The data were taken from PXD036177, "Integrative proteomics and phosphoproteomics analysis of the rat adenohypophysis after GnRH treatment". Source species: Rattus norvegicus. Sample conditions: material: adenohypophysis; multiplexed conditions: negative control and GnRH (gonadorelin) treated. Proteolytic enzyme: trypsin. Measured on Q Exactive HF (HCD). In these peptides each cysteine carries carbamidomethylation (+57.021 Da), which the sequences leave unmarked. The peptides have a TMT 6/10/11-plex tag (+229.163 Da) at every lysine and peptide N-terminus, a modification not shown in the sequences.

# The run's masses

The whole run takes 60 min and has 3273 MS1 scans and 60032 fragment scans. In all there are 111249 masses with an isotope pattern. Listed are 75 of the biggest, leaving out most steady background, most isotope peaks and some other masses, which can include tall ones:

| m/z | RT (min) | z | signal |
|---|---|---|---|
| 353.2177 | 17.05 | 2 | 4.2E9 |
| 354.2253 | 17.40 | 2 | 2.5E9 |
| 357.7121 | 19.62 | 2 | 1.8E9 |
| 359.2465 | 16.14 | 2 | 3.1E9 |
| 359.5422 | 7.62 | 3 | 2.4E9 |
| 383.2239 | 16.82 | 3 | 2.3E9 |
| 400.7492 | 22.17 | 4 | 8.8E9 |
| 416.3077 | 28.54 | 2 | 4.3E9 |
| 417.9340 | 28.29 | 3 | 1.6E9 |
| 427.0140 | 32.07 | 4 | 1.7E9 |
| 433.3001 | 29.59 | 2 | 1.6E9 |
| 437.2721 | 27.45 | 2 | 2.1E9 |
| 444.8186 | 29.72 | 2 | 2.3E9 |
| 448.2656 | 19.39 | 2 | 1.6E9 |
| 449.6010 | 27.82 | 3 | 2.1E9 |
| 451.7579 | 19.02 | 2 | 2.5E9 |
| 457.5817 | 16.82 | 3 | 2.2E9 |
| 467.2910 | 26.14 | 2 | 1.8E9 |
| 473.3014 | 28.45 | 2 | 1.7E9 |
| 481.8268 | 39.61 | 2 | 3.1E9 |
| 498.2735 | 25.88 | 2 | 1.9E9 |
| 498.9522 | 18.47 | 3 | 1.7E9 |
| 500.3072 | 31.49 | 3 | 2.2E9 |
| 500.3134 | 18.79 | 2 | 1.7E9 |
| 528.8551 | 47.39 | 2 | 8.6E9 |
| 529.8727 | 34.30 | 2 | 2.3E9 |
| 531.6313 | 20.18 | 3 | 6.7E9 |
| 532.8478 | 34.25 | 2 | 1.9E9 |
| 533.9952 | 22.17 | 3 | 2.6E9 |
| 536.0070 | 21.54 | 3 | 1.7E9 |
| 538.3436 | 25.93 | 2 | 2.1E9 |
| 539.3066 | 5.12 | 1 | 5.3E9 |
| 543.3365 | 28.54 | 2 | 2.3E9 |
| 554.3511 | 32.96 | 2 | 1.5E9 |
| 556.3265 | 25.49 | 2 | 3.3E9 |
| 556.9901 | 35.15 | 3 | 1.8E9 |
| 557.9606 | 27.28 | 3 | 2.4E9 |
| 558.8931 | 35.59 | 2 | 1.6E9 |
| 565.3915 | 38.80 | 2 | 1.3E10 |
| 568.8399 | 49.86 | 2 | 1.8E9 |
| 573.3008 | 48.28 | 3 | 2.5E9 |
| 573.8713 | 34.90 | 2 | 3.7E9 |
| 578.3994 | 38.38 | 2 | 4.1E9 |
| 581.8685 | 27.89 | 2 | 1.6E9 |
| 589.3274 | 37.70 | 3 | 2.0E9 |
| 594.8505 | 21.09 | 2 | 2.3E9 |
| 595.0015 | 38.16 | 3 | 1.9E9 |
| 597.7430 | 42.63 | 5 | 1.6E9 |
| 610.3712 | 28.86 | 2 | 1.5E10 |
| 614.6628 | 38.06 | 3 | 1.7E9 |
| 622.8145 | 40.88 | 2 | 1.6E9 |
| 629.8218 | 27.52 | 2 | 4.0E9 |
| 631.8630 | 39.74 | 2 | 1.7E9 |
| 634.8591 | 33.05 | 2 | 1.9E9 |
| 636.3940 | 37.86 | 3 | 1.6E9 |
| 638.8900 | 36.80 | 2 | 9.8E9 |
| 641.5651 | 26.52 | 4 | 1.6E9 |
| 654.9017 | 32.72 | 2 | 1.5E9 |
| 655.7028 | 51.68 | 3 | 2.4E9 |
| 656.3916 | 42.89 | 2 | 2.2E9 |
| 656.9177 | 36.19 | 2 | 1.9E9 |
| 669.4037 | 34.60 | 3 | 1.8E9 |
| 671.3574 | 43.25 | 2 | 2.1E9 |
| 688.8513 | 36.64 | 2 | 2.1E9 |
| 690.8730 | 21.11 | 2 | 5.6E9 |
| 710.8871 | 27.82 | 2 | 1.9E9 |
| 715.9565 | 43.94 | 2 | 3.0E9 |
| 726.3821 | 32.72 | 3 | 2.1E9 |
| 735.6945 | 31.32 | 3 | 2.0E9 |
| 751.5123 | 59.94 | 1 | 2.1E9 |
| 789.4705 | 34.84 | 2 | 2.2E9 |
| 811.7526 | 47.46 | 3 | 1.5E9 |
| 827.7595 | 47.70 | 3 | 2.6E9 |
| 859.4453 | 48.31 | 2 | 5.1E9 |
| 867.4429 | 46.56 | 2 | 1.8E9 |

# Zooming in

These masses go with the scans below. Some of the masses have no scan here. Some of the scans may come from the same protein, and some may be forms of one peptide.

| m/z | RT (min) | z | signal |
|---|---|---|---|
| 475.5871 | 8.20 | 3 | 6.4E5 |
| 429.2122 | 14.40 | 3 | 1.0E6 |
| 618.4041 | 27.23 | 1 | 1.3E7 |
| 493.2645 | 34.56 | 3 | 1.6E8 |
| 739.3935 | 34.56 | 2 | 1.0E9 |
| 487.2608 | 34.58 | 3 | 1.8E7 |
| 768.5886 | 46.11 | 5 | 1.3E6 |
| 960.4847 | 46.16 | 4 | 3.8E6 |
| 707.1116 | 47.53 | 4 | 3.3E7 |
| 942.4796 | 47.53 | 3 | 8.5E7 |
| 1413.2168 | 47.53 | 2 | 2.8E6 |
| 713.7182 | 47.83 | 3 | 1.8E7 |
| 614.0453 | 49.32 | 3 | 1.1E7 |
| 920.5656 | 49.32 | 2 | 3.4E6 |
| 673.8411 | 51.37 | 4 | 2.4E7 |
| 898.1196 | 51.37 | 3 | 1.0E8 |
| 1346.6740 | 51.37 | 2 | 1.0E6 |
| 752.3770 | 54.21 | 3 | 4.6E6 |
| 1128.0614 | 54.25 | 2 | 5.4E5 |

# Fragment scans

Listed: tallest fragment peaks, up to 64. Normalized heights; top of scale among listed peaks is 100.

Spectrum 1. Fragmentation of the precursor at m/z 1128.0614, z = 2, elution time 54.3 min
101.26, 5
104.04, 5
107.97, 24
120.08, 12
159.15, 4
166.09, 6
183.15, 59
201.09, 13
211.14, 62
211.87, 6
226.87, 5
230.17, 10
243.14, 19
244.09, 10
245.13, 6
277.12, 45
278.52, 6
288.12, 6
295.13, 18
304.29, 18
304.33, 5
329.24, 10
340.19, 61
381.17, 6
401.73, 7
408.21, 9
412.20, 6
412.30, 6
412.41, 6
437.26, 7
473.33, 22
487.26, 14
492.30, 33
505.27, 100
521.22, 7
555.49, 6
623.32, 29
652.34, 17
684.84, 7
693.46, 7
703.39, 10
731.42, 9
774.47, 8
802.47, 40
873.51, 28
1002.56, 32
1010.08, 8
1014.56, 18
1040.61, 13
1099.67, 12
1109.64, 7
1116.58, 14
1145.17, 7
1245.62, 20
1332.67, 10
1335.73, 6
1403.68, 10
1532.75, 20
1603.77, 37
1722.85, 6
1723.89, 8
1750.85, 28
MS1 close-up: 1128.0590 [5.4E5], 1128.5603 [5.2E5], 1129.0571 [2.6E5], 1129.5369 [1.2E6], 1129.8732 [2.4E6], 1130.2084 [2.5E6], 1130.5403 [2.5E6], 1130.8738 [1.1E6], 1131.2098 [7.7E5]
Peak assignments: y1 at 166.09, y2 at 295.13, y3 at 408.21, y4 at 505.27, y5 at 652.34, b1 at 329.24, b2 at 492.30, b4 at 703.39, b5 at 802.47, b6 at 873.51, b7 at 1002.56, b8 at 1116.58, b9 at 1245.62, b10 at 1332.67, b11 at 1403.68, b12 at 1532.75, b13 at 1603.77, b14 at 1750.85, y2-18 at 277.12, y4-18 at 487.26, a5 at 774.47, a14 at 1722.85, internal PL-28 at 183.15, internal AE at 201.09, internal PL at 211.14, internal LE at 243.14, internal EN at 244.09, internal FP at 245.13, internal PLE at 340.19, imm(F) at 120.08, tag ion at 230.17
ID: VYPNVAENESAEAFPLEF (almost certain, 99%)
Protein: Pro-opiomelanocortin (Pomc, P01194)

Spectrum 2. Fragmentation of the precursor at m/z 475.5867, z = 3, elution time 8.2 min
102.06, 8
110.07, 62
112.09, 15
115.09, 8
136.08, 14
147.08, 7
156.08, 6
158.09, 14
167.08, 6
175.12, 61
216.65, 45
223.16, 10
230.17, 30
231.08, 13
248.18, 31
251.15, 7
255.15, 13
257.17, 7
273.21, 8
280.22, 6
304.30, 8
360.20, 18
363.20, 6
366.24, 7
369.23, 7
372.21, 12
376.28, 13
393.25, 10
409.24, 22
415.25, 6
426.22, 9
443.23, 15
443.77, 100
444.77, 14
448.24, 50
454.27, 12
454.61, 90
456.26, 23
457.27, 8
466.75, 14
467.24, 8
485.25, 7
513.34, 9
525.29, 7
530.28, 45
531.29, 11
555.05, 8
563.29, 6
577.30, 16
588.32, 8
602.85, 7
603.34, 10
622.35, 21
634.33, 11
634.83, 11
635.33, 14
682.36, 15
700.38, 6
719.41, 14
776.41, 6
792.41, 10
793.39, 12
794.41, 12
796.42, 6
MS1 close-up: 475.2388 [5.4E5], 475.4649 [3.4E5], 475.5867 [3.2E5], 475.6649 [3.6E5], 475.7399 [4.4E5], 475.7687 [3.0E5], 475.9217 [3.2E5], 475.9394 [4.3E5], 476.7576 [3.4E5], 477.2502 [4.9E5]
Peak assignments: y1 at 175.12, y4 at 456.26, y6 at 682.36, y8^2 at 448.24, b3 at 415.25, b4 at 530.28, b6^2 at 372.21, b8^2 at 485.25, b10^2 at 577.30, y1-17 at 158.09, y2-17 at 255.15, b6-18^2 at 363.20, a1 at 273.21, imm(E) at 102.06, imm(R-17) at 112.09, tag ion at 230.17
ID: AGGDGRPEPSPR (almost certain, 98%)
Protein: Pro-opiomelanocortin (Pomc, P01194)

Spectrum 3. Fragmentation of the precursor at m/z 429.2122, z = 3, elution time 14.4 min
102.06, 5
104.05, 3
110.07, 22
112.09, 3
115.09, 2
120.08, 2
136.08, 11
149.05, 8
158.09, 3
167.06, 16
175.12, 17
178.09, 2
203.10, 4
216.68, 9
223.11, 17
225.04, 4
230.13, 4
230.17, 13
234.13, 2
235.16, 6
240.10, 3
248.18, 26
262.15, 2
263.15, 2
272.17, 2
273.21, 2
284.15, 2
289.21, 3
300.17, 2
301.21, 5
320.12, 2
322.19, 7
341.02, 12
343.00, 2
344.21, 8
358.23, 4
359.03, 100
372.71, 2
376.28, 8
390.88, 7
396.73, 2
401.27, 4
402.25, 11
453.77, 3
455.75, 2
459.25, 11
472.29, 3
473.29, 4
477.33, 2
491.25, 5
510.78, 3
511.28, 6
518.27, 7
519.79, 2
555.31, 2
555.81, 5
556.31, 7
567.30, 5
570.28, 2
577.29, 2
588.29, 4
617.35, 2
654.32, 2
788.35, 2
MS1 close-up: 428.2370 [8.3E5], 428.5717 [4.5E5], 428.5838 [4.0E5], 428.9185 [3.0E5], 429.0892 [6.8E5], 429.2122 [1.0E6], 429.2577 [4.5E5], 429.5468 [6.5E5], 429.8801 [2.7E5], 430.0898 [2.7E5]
Peak assignments: y1 at 175.12, y2 at 322.19, y3 at 459.25, y3^2 at 230.13, y4 at 588.29, b3 at 567.30, y1-17 at 158.09, y4-18 at 570.28, y6-18 at 788.35, a1 at 289.21, imm(E) at 102.06, imm(M) at 104.05, imm(H) at 110.07, imm(R-17) at 112.09, imm(F) at 120.08, imm(Y) at 136.08, tag ion at 230.17
ID: SYSMEHFR (almost certain, 99%)
Protein: Pro-opiomelanocortin (Pomc, P01194)

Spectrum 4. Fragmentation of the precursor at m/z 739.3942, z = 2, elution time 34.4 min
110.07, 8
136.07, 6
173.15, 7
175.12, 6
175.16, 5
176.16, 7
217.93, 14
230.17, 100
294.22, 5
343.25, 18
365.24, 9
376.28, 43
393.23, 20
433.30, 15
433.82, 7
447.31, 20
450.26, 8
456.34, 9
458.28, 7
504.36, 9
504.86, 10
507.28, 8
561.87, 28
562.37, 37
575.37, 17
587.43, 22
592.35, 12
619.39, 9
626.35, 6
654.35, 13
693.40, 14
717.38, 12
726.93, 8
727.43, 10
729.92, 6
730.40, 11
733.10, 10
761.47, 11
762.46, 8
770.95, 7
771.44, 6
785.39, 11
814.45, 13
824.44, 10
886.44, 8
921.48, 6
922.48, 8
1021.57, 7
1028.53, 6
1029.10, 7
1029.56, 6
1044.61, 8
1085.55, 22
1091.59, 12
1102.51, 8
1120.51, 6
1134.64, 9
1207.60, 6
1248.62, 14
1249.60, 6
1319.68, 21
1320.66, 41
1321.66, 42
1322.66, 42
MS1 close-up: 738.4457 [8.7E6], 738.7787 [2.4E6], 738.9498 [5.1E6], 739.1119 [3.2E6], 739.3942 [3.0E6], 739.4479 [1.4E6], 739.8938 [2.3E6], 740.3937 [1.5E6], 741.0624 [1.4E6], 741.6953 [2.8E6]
Peak assignments: y1 at 376.28, y3 at 592.35, y4 at 693.40, y5 at 824.44, y7 at 1028.53, y8 at 1085.55, b1 at 393.23, b2 at 450.26, b3 at 507.28, b4 at 654.35, b5 at 785.39, b6 at 886.44, b8 at 1102.51, a1 at 365.24, precursor-18^2 at 730.40, imm(Y) at 136.07, tag ion at 230.17
ID: YGGFMTSEK (almost certain, 99%)
Protein: Pro-opiomelanocortin (Pomc, P01194)

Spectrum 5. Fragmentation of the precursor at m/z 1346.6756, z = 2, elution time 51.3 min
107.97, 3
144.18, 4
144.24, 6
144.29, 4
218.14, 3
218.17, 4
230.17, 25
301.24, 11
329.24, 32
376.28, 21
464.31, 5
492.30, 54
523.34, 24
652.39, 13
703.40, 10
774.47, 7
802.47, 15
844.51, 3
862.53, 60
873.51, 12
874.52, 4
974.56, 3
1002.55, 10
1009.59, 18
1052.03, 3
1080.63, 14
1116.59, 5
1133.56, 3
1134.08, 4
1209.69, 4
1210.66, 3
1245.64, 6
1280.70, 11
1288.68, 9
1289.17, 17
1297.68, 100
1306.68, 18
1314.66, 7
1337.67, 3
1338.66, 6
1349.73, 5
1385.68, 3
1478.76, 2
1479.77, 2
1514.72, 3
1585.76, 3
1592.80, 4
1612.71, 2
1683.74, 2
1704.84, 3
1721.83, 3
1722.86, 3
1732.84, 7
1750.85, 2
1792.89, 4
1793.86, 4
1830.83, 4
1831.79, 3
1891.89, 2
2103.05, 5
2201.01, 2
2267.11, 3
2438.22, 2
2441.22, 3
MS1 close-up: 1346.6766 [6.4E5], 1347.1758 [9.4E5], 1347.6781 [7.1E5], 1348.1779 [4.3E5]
Relative to scan 1, this peptide measures about 437.23 Da heavier. Shared peaks include that scan's b1, b2, b4, b5, b6, b7, b8 and b9.
Peak assignments: y1 at 376.28, y2 at 523.34, y3 at 652.39, y5 at 862.53, y6 at 1009.59, y7 at 1080.63, b1 at 329.24, b2 at 492.30, b4 at 703.40, b5 at 802.47, b6 at 873.51, b7 at 1002.55, b8 at 1116.59, b9 at 1245.64, b12 at 1612.71, b13 at 1683.74, b14 at 1830.83, y5-18 at 844.51, y10-98 at 1349.73, y12-98 at 1592.80, y14-98 at 1792.89, y17-98 at 2103.05, y17-98^2 at 1052.03, y18-98^2 at 1133.56, b10-98 at 1314.66, b13-98 at 1585.76, b14-98 at 1732.84, a1 at 301.24, a2 at 464.31, a5 at 774.47, precursor-98^2 at 1297.68, precursor-18^2 at 1337.67, tag ion at 230.17
ID: VYPNVAENES(ph)AEAFPLEFK (almost certain, 99%)
Protein: Pro-opiomelanocortin (Pomc, P01194)

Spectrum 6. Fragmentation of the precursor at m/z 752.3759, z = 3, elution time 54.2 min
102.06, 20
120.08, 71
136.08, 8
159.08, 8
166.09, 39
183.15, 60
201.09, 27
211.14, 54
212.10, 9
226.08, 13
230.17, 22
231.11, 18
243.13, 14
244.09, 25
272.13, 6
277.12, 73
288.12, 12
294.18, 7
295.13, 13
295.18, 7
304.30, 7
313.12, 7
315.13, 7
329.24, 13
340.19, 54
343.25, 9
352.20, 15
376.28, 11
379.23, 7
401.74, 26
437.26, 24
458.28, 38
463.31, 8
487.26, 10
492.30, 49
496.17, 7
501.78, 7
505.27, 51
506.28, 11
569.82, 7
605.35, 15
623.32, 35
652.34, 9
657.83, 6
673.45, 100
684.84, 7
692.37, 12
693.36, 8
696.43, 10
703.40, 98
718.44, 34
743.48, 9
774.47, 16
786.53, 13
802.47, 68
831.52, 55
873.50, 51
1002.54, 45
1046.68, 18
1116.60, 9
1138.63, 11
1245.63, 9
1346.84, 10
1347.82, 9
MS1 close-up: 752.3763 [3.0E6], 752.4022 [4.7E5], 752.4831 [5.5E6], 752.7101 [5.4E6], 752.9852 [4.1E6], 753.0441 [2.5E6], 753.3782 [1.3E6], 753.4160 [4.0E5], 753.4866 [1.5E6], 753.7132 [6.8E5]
Same neutral mass as scan 1, at another charge and at about the same time. Recurring here: that scan's b6, b7, b8, b9, y1, y2, y4 and y5.
Peak assignments: y1 at 166.09, y2 at 295.13, y4 at 505.27, y5 at 652.34, b1 at 329.24, b2 at 492.30, b4 at 703.40, b5 at 802.47, b6 at 873.50, b7 at 1002.54, b8 at 1116.60, b9 at 1245.63, y2-18 at 277.12, y4-18 at 487.26, a5 at 774.47, internal SA at 159.08, internal PL-28 at 183.15, internal AE at 201.09, internal PL at 211.14, internal PN at 212.10, internal EN-18 at 226.08, internal LE at 243.13, internal EN at 244.09, internal AEA at 272.13, internal ESA at 288.12, internal AEN at 315.13, internal PLE at 340.19, imm(E) at 102.06, imm(F) at 120.08, imm(Y) at 136.08, tag ion at 230.17
ID: VYPNVAENESAEAFPLEF (almost certain, 99%)
Protein: Pro-opiomelanocortin (Pomc, P01194)

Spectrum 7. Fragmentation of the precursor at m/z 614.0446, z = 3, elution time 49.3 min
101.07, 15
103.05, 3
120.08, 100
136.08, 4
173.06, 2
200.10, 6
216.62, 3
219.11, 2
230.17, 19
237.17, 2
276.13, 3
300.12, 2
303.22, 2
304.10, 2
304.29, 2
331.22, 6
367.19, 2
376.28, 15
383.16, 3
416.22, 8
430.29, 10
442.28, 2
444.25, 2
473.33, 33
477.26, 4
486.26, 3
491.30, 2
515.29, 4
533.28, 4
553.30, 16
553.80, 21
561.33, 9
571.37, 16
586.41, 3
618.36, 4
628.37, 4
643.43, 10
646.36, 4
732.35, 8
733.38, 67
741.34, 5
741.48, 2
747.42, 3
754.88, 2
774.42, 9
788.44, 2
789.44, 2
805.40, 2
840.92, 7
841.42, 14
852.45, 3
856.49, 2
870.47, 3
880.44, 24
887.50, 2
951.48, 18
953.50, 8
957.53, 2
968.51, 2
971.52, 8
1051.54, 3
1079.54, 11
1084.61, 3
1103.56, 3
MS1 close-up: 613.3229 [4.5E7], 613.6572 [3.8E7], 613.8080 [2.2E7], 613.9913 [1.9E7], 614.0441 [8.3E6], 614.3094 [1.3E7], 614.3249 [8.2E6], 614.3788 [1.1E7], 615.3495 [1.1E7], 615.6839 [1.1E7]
Peak assignments: y1 at 376.28, y2 at 473.33, y2^2 at 237.17, y3 at 586.41, y4 at 643.43, b3 at 571.37, b6 at 870.47, b7 at 971.52, b8 at 1084.61, a1 at 331.22, tag ion at 230.17
ID: ELVPSDTLLGLPK (almost certain, 99%)
Protein: Rho guanine nucleotide exchange factor 1 (Arhgef1, Q9Z1I6)

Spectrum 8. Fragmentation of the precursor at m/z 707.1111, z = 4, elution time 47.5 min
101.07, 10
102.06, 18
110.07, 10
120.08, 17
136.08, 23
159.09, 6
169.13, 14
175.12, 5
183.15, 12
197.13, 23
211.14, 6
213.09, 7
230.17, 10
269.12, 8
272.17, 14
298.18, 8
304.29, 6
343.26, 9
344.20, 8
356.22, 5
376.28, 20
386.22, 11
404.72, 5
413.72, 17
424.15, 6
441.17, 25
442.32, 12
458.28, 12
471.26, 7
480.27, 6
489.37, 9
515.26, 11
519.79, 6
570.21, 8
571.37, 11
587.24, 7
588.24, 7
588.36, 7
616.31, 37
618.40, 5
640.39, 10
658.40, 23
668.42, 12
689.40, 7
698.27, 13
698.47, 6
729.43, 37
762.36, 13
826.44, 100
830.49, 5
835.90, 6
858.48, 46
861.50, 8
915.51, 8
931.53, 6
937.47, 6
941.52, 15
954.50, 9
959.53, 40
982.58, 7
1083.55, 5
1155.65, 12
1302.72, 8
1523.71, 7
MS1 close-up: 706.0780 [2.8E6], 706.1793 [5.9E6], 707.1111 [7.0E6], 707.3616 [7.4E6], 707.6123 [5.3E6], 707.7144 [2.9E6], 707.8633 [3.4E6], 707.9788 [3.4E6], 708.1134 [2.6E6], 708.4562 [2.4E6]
Peak assignments: y1 at 175.12, y2 at 272.17, y3 at 386.22, y4 at 515.26, y5 at 616.31, y7 at 826.44, y7^2 at 413.72, y8 at 954.50, y9 at 1083.55, y14 at 1523.71, y14^2 at 762.36, y15^2 at 835.90, b1 at 343.26, b2 at 458.28, b3 at 571.37, b4 at 658.40, b5 at 729.43, b6 at 858.48, b7 at 959.53, b9 at 1155.65, b10 at 1302.72, y7-18^2 at 404.72, y8-17 at 937.47, b4-18 at 640.39, b7-18 at 941.52, a6 at 830.49, a7 at 931.53, internal PV-28 at 169.13, internal PL-28 at 183.15, internal PV at 197.13, internal PL at 211.14, internal PGN at 269.12, internal TPV at 298.18, internal PVF at 344.20, internal PGNGD at 441.17, internal PGNGDE at 570.21, imm(Q) at 101.07, imm(E) at 102.06, imm(F) at 120.08, tag ion at 230.17
ID: LDLSAETPVFPGNGDEQPLTENPR (almost certain, 99%)
Protein: Pro-opiomelanocortin (Pomc, P01194)

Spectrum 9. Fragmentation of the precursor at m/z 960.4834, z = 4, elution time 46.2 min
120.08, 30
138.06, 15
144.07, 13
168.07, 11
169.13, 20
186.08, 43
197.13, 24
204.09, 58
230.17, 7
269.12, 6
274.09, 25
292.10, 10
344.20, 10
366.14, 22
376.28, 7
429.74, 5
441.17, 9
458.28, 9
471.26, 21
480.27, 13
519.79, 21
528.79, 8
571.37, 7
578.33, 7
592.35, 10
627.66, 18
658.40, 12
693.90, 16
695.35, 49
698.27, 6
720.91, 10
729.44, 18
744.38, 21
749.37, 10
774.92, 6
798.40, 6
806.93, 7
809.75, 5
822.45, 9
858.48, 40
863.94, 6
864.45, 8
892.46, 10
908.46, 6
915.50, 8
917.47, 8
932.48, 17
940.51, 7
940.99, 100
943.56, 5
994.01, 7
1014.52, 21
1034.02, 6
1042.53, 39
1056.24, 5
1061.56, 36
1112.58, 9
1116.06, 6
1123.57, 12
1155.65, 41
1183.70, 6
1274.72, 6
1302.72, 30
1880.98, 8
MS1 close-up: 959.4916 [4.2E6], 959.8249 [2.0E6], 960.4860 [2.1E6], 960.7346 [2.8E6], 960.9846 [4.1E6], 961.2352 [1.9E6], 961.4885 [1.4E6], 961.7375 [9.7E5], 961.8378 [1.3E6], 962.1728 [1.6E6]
Peak assignments: y1 at 376.28, y8 at 1183.70, y8^2 at 592.35, y10^2 at 720.91, y12^2 at 806.93, y13^2 at 863.94, y14^2 at 892.46, y15 at 1880.98, y15^2 at 940.99, y15^3 at 627.66, y16^2 at 1014.52, y18^2 at 1112.58, b2 at 458.28, b3 at 571.37, b4 at 658.40, b5 at 729.44, b6 at 858.48, b9 at 1155.65, b10 at 1302.72, a10 at 1274.72, HexNAc fragment at 138.06, HexNAc fragment at 144.07, HexNAc-2H2O at 168.07, HexNAc-H2O at 186.08, HexNAc at 204.09, NeuAc-H2O at 274.09, NeuAc at 292.10, HexHexNAc at 366.14, Y0^3 at 1061.56, internal PV-28 at 169.13, internal PV at 197.13, internal PGN at 269.12, internal PVF at 344.20, internal PGNGD at 441.17, imm(F) at 120.08, tag ion at 230.17, y13^2 13C at 864.45
ID: LDLSAETPVFPGNGDEQPLTENPRK, carrying O-linked sugar of composition HexNAc1Hex1NeuAc1 (+656.228 Da) at an undetermined site (highly likely, 90%)
Protein: Pro-opiomelanocortin (Pomc, P01194)

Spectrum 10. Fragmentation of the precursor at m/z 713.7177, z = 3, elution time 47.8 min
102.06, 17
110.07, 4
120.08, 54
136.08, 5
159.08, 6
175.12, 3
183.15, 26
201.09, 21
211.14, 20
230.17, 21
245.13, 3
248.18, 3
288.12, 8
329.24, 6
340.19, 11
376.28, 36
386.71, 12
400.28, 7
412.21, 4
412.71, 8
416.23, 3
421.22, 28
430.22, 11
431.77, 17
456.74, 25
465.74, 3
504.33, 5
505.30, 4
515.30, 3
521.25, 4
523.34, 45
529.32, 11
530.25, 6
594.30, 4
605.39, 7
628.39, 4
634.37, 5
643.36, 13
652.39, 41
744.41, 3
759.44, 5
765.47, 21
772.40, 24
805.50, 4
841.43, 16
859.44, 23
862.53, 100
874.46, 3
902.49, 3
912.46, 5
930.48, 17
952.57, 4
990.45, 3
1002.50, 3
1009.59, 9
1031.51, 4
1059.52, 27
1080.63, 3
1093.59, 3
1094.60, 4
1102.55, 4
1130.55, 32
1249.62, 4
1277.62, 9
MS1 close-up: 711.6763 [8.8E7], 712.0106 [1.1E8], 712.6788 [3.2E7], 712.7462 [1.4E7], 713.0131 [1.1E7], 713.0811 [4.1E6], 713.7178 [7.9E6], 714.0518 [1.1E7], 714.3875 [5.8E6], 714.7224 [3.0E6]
Compared with scan 5, the neutral mass is about 553.21 Da lighter. Shared peaks include that scan's b1, y1, y2, y3, y5, y6 and y7. Moved by the same mass: scan 5's b12 to 1059.52 (b8 here), b13 to 1130.55 (b9 here), b14 to 1277.62 (b10 here).
Peak assignments: y1 at 376.28, y2 at 523.34, y3 at 652.39, y4 at 765.47, y5 at 862.53, y5^2 at 431.77, y6 at 1009.59, y6^2 at 505.30, y7 at 1080.63, b1 at 329.24, b2 at 400.28, b3 at 529.32, b4 at 643.36, b5 at 772.40, b6 at 859.44, b7 at 930.48, b8 at 1059.52, b9 at 1130.55, b10 at 1277.62, y3-18 at 634.37, b6-18 at 841.43, b7-18 at 912.46, a5 at 744.41, a10 at 1249.62, internal SA at 159.08, internal PL-28 at 183.15, internal AE at 201.09, internal PL at 211.14, internal FP at 245.13, internal ESA at 288.12, internal PLE at 340.19, imm(E) at 102.06, imm(F) at 120.08, tag ion at 230.17
ID: VAENESAEAFPLEFK (almost certain, 99%)
Protein: Pro-opiomelanocortin (Pomc, P01194)

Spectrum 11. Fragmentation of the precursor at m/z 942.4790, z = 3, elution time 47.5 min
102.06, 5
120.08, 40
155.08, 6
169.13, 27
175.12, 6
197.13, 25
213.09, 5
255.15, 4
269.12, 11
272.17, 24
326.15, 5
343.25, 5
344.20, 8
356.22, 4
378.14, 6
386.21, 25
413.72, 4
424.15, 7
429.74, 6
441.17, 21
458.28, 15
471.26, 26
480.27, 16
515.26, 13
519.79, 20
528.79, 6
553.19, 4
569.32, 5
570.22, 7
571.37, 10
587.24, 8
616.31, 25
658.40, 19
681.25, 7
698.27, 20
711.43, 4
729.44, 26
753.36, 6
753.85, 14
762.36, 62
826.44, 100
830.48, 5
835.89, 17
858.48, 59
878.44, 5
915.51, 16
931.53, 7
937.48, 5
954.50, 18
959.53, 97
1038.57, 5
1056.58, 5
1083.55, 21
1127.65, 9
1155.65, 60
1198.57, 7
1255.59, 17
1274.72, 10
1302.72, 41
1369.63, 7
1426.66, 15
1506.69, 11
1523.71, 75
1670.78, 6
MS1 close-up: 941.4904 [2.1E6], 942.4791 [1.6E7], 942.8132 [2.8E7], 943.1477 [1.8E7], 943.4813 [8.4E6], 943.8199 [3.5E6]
Same neutral mass as scan 8, in a different charge state and at about the same time. Shared peaks include scan 8's y5, y7, y7^2, y8, y9, y14, y14^2 and y15^2.
Peak assignments: y1 at 175.12, y2 at 272.17, y3 at 386.21, y4 at 515.26, y5 at 616.31, y7 at 826.44, y7^2 at 413.72, y8 at 954.50, y9 at 1083.55, y10 at 1198.57, y11 at 1255.59, y12 at 1369.63, y13 at 1426.66, y14 at 1523.71, y14^2 at 762.36, y15 at 1670.78, y15^2 at 835.89, b1 at 343.25, b2 at 458.28, b3 at 571.37, b4 at 658.40, b5 at 729.44, b6 at 858.48, b7 at 959.53, b8 at 1056.58, b9 at 1155.65, b10 at 1302.72, y2-17 at 255.15, y8-17 at 937.48, y14-17 at 1506.69, y14-18^2 at 753.36, y14-17^2 at 753.85, b5-18 at 711.43, b8-18 at 1038.57, a6 at 830.48, a7 at 931.53, a9 at 1127.65, a10 at 1274.72, internal PG at 155.08, internal PV-28 at 169.13, internal PV at 197.13, internal PGN at 269.12, internal PGNG at 326.15, internal PVF at 344.20, internal PGNGD at 441.17, internal PGNGDE at 570.22, imm(E) at 102.06, imm(F) at 120.08
ID: LDLSAETPVFPGNGDEQPLTENPR (almost certain, 99%)
Protein: Pro-opiomelanocortin (Pomc, P01194)

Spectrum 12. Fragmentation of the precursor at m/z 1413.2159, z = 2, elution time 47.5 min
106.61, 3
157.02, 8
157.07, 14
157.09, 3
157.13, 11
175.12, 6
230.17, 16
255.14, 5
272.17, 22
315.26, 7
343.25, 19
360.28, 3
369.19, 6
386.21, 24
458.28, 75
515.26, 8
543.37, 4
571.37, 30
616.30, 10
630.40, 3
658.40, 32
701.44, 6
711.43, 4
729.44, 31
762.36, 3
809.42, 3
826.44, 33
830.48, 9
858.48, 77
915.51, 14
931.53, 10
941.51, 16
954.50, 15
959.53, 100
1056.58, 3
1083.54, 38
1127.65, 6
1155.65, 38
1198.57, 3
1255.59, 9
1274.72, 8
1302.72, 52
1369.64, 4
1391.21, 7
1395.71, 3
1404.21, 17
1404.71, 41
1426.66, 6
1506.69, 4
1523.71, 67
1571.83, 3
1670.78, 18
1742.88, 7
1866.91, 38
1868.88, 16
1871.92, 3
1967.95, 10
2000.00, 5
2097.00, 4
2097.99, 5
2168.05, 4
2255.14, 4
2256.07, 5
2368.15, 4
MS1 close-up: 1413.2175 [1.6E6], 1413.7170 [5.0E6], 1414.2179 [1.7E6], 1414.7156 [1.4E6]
The same neutral mass as scan 8, in a different charge state and at about the same time. Recurring here: scan 8's y3, y4, y5, y7, y8, y9, y14 and y14^2.
Peak assignments: y1 at 175.12, y2 at 272.17, y3 at 386.21, y4 at 515.26, y5 at 616.30, y7 at 826.44, y8 at 954.50, y9 at 1083.54, y10 at 1198.57, y11 at 1255.59, y12 at 1369.64, y13 at 1426.66, y14 at 1523.71, y14^2 at 762.36, y15 at 1670.78, y17 at 1866.91, y18 at 1967.95, y22 at 2368.15, b1 at 343.25, b2 at 458.28, b3 at 571.37, b4 at 658.40, b5 at 729.44, b6 at 858.48, b7 at 959.53, b8 at 1056.58, b9 at 1155.65, b10 at 1302.72, b15 at 1742.88, b16 at 1871.92, b17 at 2000.00, y2-17 at 255.14, y3-17 at 369.19, y7-17 at 809.42, y14-17 at 1506.69, b5-18 at 711.43, b7-18 at 941.51, a1 at 315.26, a3 at 543.37, a4 at 630.40, a5 at 701.44, a6 at 830.48, a7 at 931.53, a9 at 1127.65, a10 at 1274.72, precursor-18^2 at 1404.21, precursor-17^2 at 1404.71, tag ion at 230.17
ID: LDLSAETPVFPGNGDEQPLTENPR (almost certain, 99%)
Protein: Pro-opiomelanocortin (Pomc, P01194)

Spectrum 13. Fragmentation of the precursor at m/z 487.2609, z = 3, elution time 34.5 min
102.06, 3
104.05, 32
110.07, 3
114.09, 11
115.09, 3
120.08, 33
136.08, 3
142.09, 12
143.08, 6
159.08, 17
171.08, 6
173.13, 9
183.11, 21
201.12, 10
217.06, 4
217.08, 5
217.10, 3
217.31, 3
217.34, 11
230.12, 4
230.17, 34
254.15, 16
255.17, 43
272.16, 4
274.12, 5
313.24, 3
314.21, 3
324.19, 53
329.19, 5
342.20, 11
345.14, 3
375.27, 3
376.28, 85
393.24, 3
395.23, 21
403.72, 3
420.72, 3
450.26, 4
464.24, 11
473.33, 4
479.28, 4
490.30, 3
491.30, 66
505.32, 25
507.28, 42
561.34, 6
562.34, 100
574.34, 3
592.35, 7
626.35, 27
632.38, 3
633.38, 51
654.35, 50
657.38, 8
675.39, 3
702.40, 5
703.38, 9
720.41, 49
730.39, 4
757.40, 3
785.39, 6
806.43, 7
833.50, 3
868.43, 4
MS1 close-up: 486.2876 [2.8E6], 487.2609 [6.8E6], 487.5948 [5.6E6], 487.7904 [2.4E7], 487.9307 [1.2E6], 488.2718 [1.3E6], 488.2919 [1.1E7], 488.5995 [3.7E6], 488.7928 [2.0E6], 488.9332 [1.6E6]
Against scan 4, the neutral mass is about 18.01 Da lighter. The peaks in common include scan 4's b1, b2, b3, b4, b5, y1 and y3. Moved by the same mass: that scan's b6 to 868.43, y4 to 675.39, y5 to 806.43.
Peak assignments: y1 at 376.28, y2 at 505.32, y3 at 592.35, y4 at 675.39, y5 at 806.43, y5^2 at 403.72, b1 at 393.24, b2 at 450.26, b3 at 507.28, b4 at 654.35, b5 at 785.39, b6 at 868.43, y3-18 at 574.34, y4-18 at 657.38, y4-18^2 at 329.19, a3 at 479.28, a4 at 626.35, imm(E) at 102.06, imm(M) at 104.05, imm(F) at 120.08, imm(Y) at 136.08, tag ion at 230.17
ID: YGGFMT(-h2o)SEK (highly likely, 85%)
Protein: Pro-opiomelanocortin (Pomc, P01194)

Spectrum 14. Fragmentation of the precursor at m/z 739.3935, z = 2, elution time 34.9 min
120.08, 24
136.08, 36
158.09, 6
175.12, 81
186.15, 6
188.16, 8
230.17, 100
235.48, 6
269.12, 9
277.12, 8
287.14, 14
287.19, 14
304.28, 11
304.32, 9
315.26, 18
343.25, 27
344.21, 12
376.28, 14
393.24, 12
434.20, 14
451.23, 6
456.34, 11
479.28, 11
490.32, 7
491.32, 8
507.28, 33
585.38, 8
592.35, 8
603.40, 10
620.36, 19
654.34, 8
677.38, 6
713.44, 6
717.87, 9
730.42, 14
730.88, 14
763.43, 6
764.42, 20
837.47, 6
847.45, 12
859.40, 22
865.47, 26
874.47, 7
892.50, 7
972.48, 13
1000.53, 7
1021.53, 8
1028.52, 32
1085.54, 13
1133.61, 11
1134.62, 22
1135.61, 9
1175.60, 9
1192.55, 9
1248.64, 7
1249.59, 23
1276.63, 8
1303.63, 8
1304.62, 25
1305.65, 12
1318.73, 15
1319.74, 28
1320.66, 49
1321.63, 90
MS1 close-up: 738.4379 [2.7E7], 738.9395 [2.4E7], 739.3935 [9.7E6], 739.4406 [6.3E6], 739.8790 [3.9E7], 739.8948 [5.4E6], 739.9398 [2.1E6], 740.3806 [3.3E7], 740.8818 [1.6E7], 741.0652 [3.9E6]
Same precursor as scan 4. Recurring here: that scan's b1, b3, b4, y1, y3, y7 and y8.
Peak assignments: y1 at 376.28, y3 at 592.35, y7 at 1028.52, y8 at 1085.54, b1 at 393.24, b3 at 507.28, b4 at 654.34, a3 at 479.28, precursor-17^2 at 730.88, imm(F) at 120.08, imm(Y) at 136.08, tag ion at 230.17
ID: YGGFMTSEK (almost certain, 98%)
Protein: Pro-opiomelanocortin (Pomc, P01194)

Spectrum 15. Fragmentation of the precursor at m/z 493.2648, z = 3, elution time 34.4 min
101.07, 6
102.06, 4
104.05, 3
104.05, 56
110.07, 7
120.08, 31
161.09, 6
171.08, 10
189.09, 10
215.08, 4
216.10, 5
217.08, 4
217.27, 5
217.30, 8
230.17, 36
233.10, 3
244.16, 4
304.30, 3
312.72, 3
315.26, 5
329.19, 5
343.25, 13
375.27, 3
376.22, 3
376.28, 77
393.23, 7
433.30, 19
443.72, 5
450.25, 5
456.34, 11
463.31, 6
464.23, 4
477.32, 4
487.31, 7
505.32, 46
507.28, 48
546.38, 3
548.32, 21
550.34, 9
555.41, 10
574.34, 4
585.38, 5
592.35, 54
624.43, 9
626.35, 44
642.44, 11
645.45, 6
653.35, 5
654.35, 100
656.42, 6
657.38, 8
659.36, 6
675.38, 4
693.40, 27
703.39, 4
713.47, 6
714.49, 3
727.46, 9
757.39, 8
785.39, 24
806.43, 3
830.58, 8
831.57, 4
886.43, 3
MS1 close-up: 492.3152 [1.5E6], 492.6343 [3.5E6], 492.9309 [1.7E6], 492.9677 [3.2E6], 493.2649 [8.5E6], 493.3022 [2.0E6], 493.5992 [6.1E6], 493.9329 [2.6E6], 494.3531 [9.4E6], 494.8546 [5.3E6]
The same neutral mass as scan 14, in a different charge state and at about the same time. Recurring here: scan 14's b1, b3, b4, y1 and y3.
Peak assignments: y1 at 376.28, y2 at 505.32, y3 at 592.35, y4 at 693.40, b1 at 393.23, b2 at 450.25, b3 at 507.28, b4 at 654.35, b5 at 785.39, b6 at 886.43, y2-18 at 487.31, y2-18^2 at 244.16, y3-18 at 574.34, y4-18 at 675.38, y5-18 at 806.43, a4 at 626.35, a5 at 757.39, internal TS-28 at 161.09, internal TS-18 at 171.08, internal TS at 189.09, internal MT-18 at 215.08, internal SE at 217.08, internal MT at 233.10, imm(E) at 102.06, imm(M) at 104.05, imm(F) at 120.08, tag ion at 230.17
ID: YGGFMTSEK (almost certain, 99%)
Protein: Pro-opiomelanocortin (Pomc, P01194)

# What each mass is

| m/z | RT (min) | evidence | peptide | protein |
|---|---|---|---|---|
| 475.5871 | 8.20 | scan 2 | AGGDGRPEPSPR | Pomc |
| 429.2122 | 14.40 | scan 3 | SYSMEHFR | Pomc |
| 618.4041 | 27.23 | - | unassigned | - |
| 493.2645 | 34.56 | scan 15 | YGGFMTSEK | Pomc |
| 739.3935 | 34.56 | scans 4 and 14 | YGGFMTSEK | Pomc |
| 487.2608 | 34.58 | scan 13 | YGGFMT(-h2o)SEK | Pomc |
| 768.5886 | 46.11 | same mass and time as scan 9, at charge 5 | LDLSAETPVFPGNGDEQPLTENPRK and O-linked sugar of composition HexNAc1Hex1NeuAc1 (+656.228 Da), position not fixed by the fragments | Pomc |
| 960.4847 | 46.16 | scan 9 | LDLSAETPVFPGNGDEQPLTENPRK + O-linked sugar of composition HexNAc1Hex1NeuAc1 (+656.228 Da) (site open) | Pomc |
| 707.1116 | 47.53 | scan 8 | LDLSAETPVFPGNGDEQPLTENPR | Pomc |
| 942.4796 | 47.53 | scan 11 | LDLSAETPVFPGNGDEQPLTENPR | Pomc |
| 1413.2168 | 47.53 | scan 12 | LDLSAETPVFPGNGDEQPLTENPR | Pomc |
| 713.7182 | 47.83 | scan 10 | VAENESAEAFPLEFK | Pomc |
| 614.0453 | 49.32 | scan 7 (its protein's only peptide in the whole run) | ELVPSDTLLGLPK | Arhgef1 (rests on one peptide) |
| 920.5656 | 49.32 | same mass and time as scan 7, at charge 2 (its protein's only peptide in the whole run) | ELVPSDTLLGLPK | Arhgef1 (rests on one peptide) |
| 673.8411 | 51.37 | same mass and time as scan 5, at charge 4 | VYPNVAENES(ph)AEAFPLEFK | Pomc |
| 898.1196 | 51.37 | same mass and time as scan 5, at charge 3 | VYPNVAENES(ph)AEAFPLEFK | Pomc |
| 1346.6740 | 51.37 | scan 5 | VYPNVAENES(ph)AEAFPLEFK | Pomc |
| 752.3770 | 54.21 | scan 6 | VYPNVAENESAEAFPLEF | Pomc |
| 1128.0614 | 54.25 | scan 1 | VYPNVAENESAEAFPLEF | Pomc |

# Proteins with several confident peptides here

- Scans 1, 2, 3, 4, 5, 6, 8, 9, 10, 11, 12, 13, 14 and 15: 8 peptides of Pro-opiomelanocortin (Pomc, P01194). These scans cover residues 52-76, 108-119, 124-131, 145-163 and 205-213 of its 235 residues.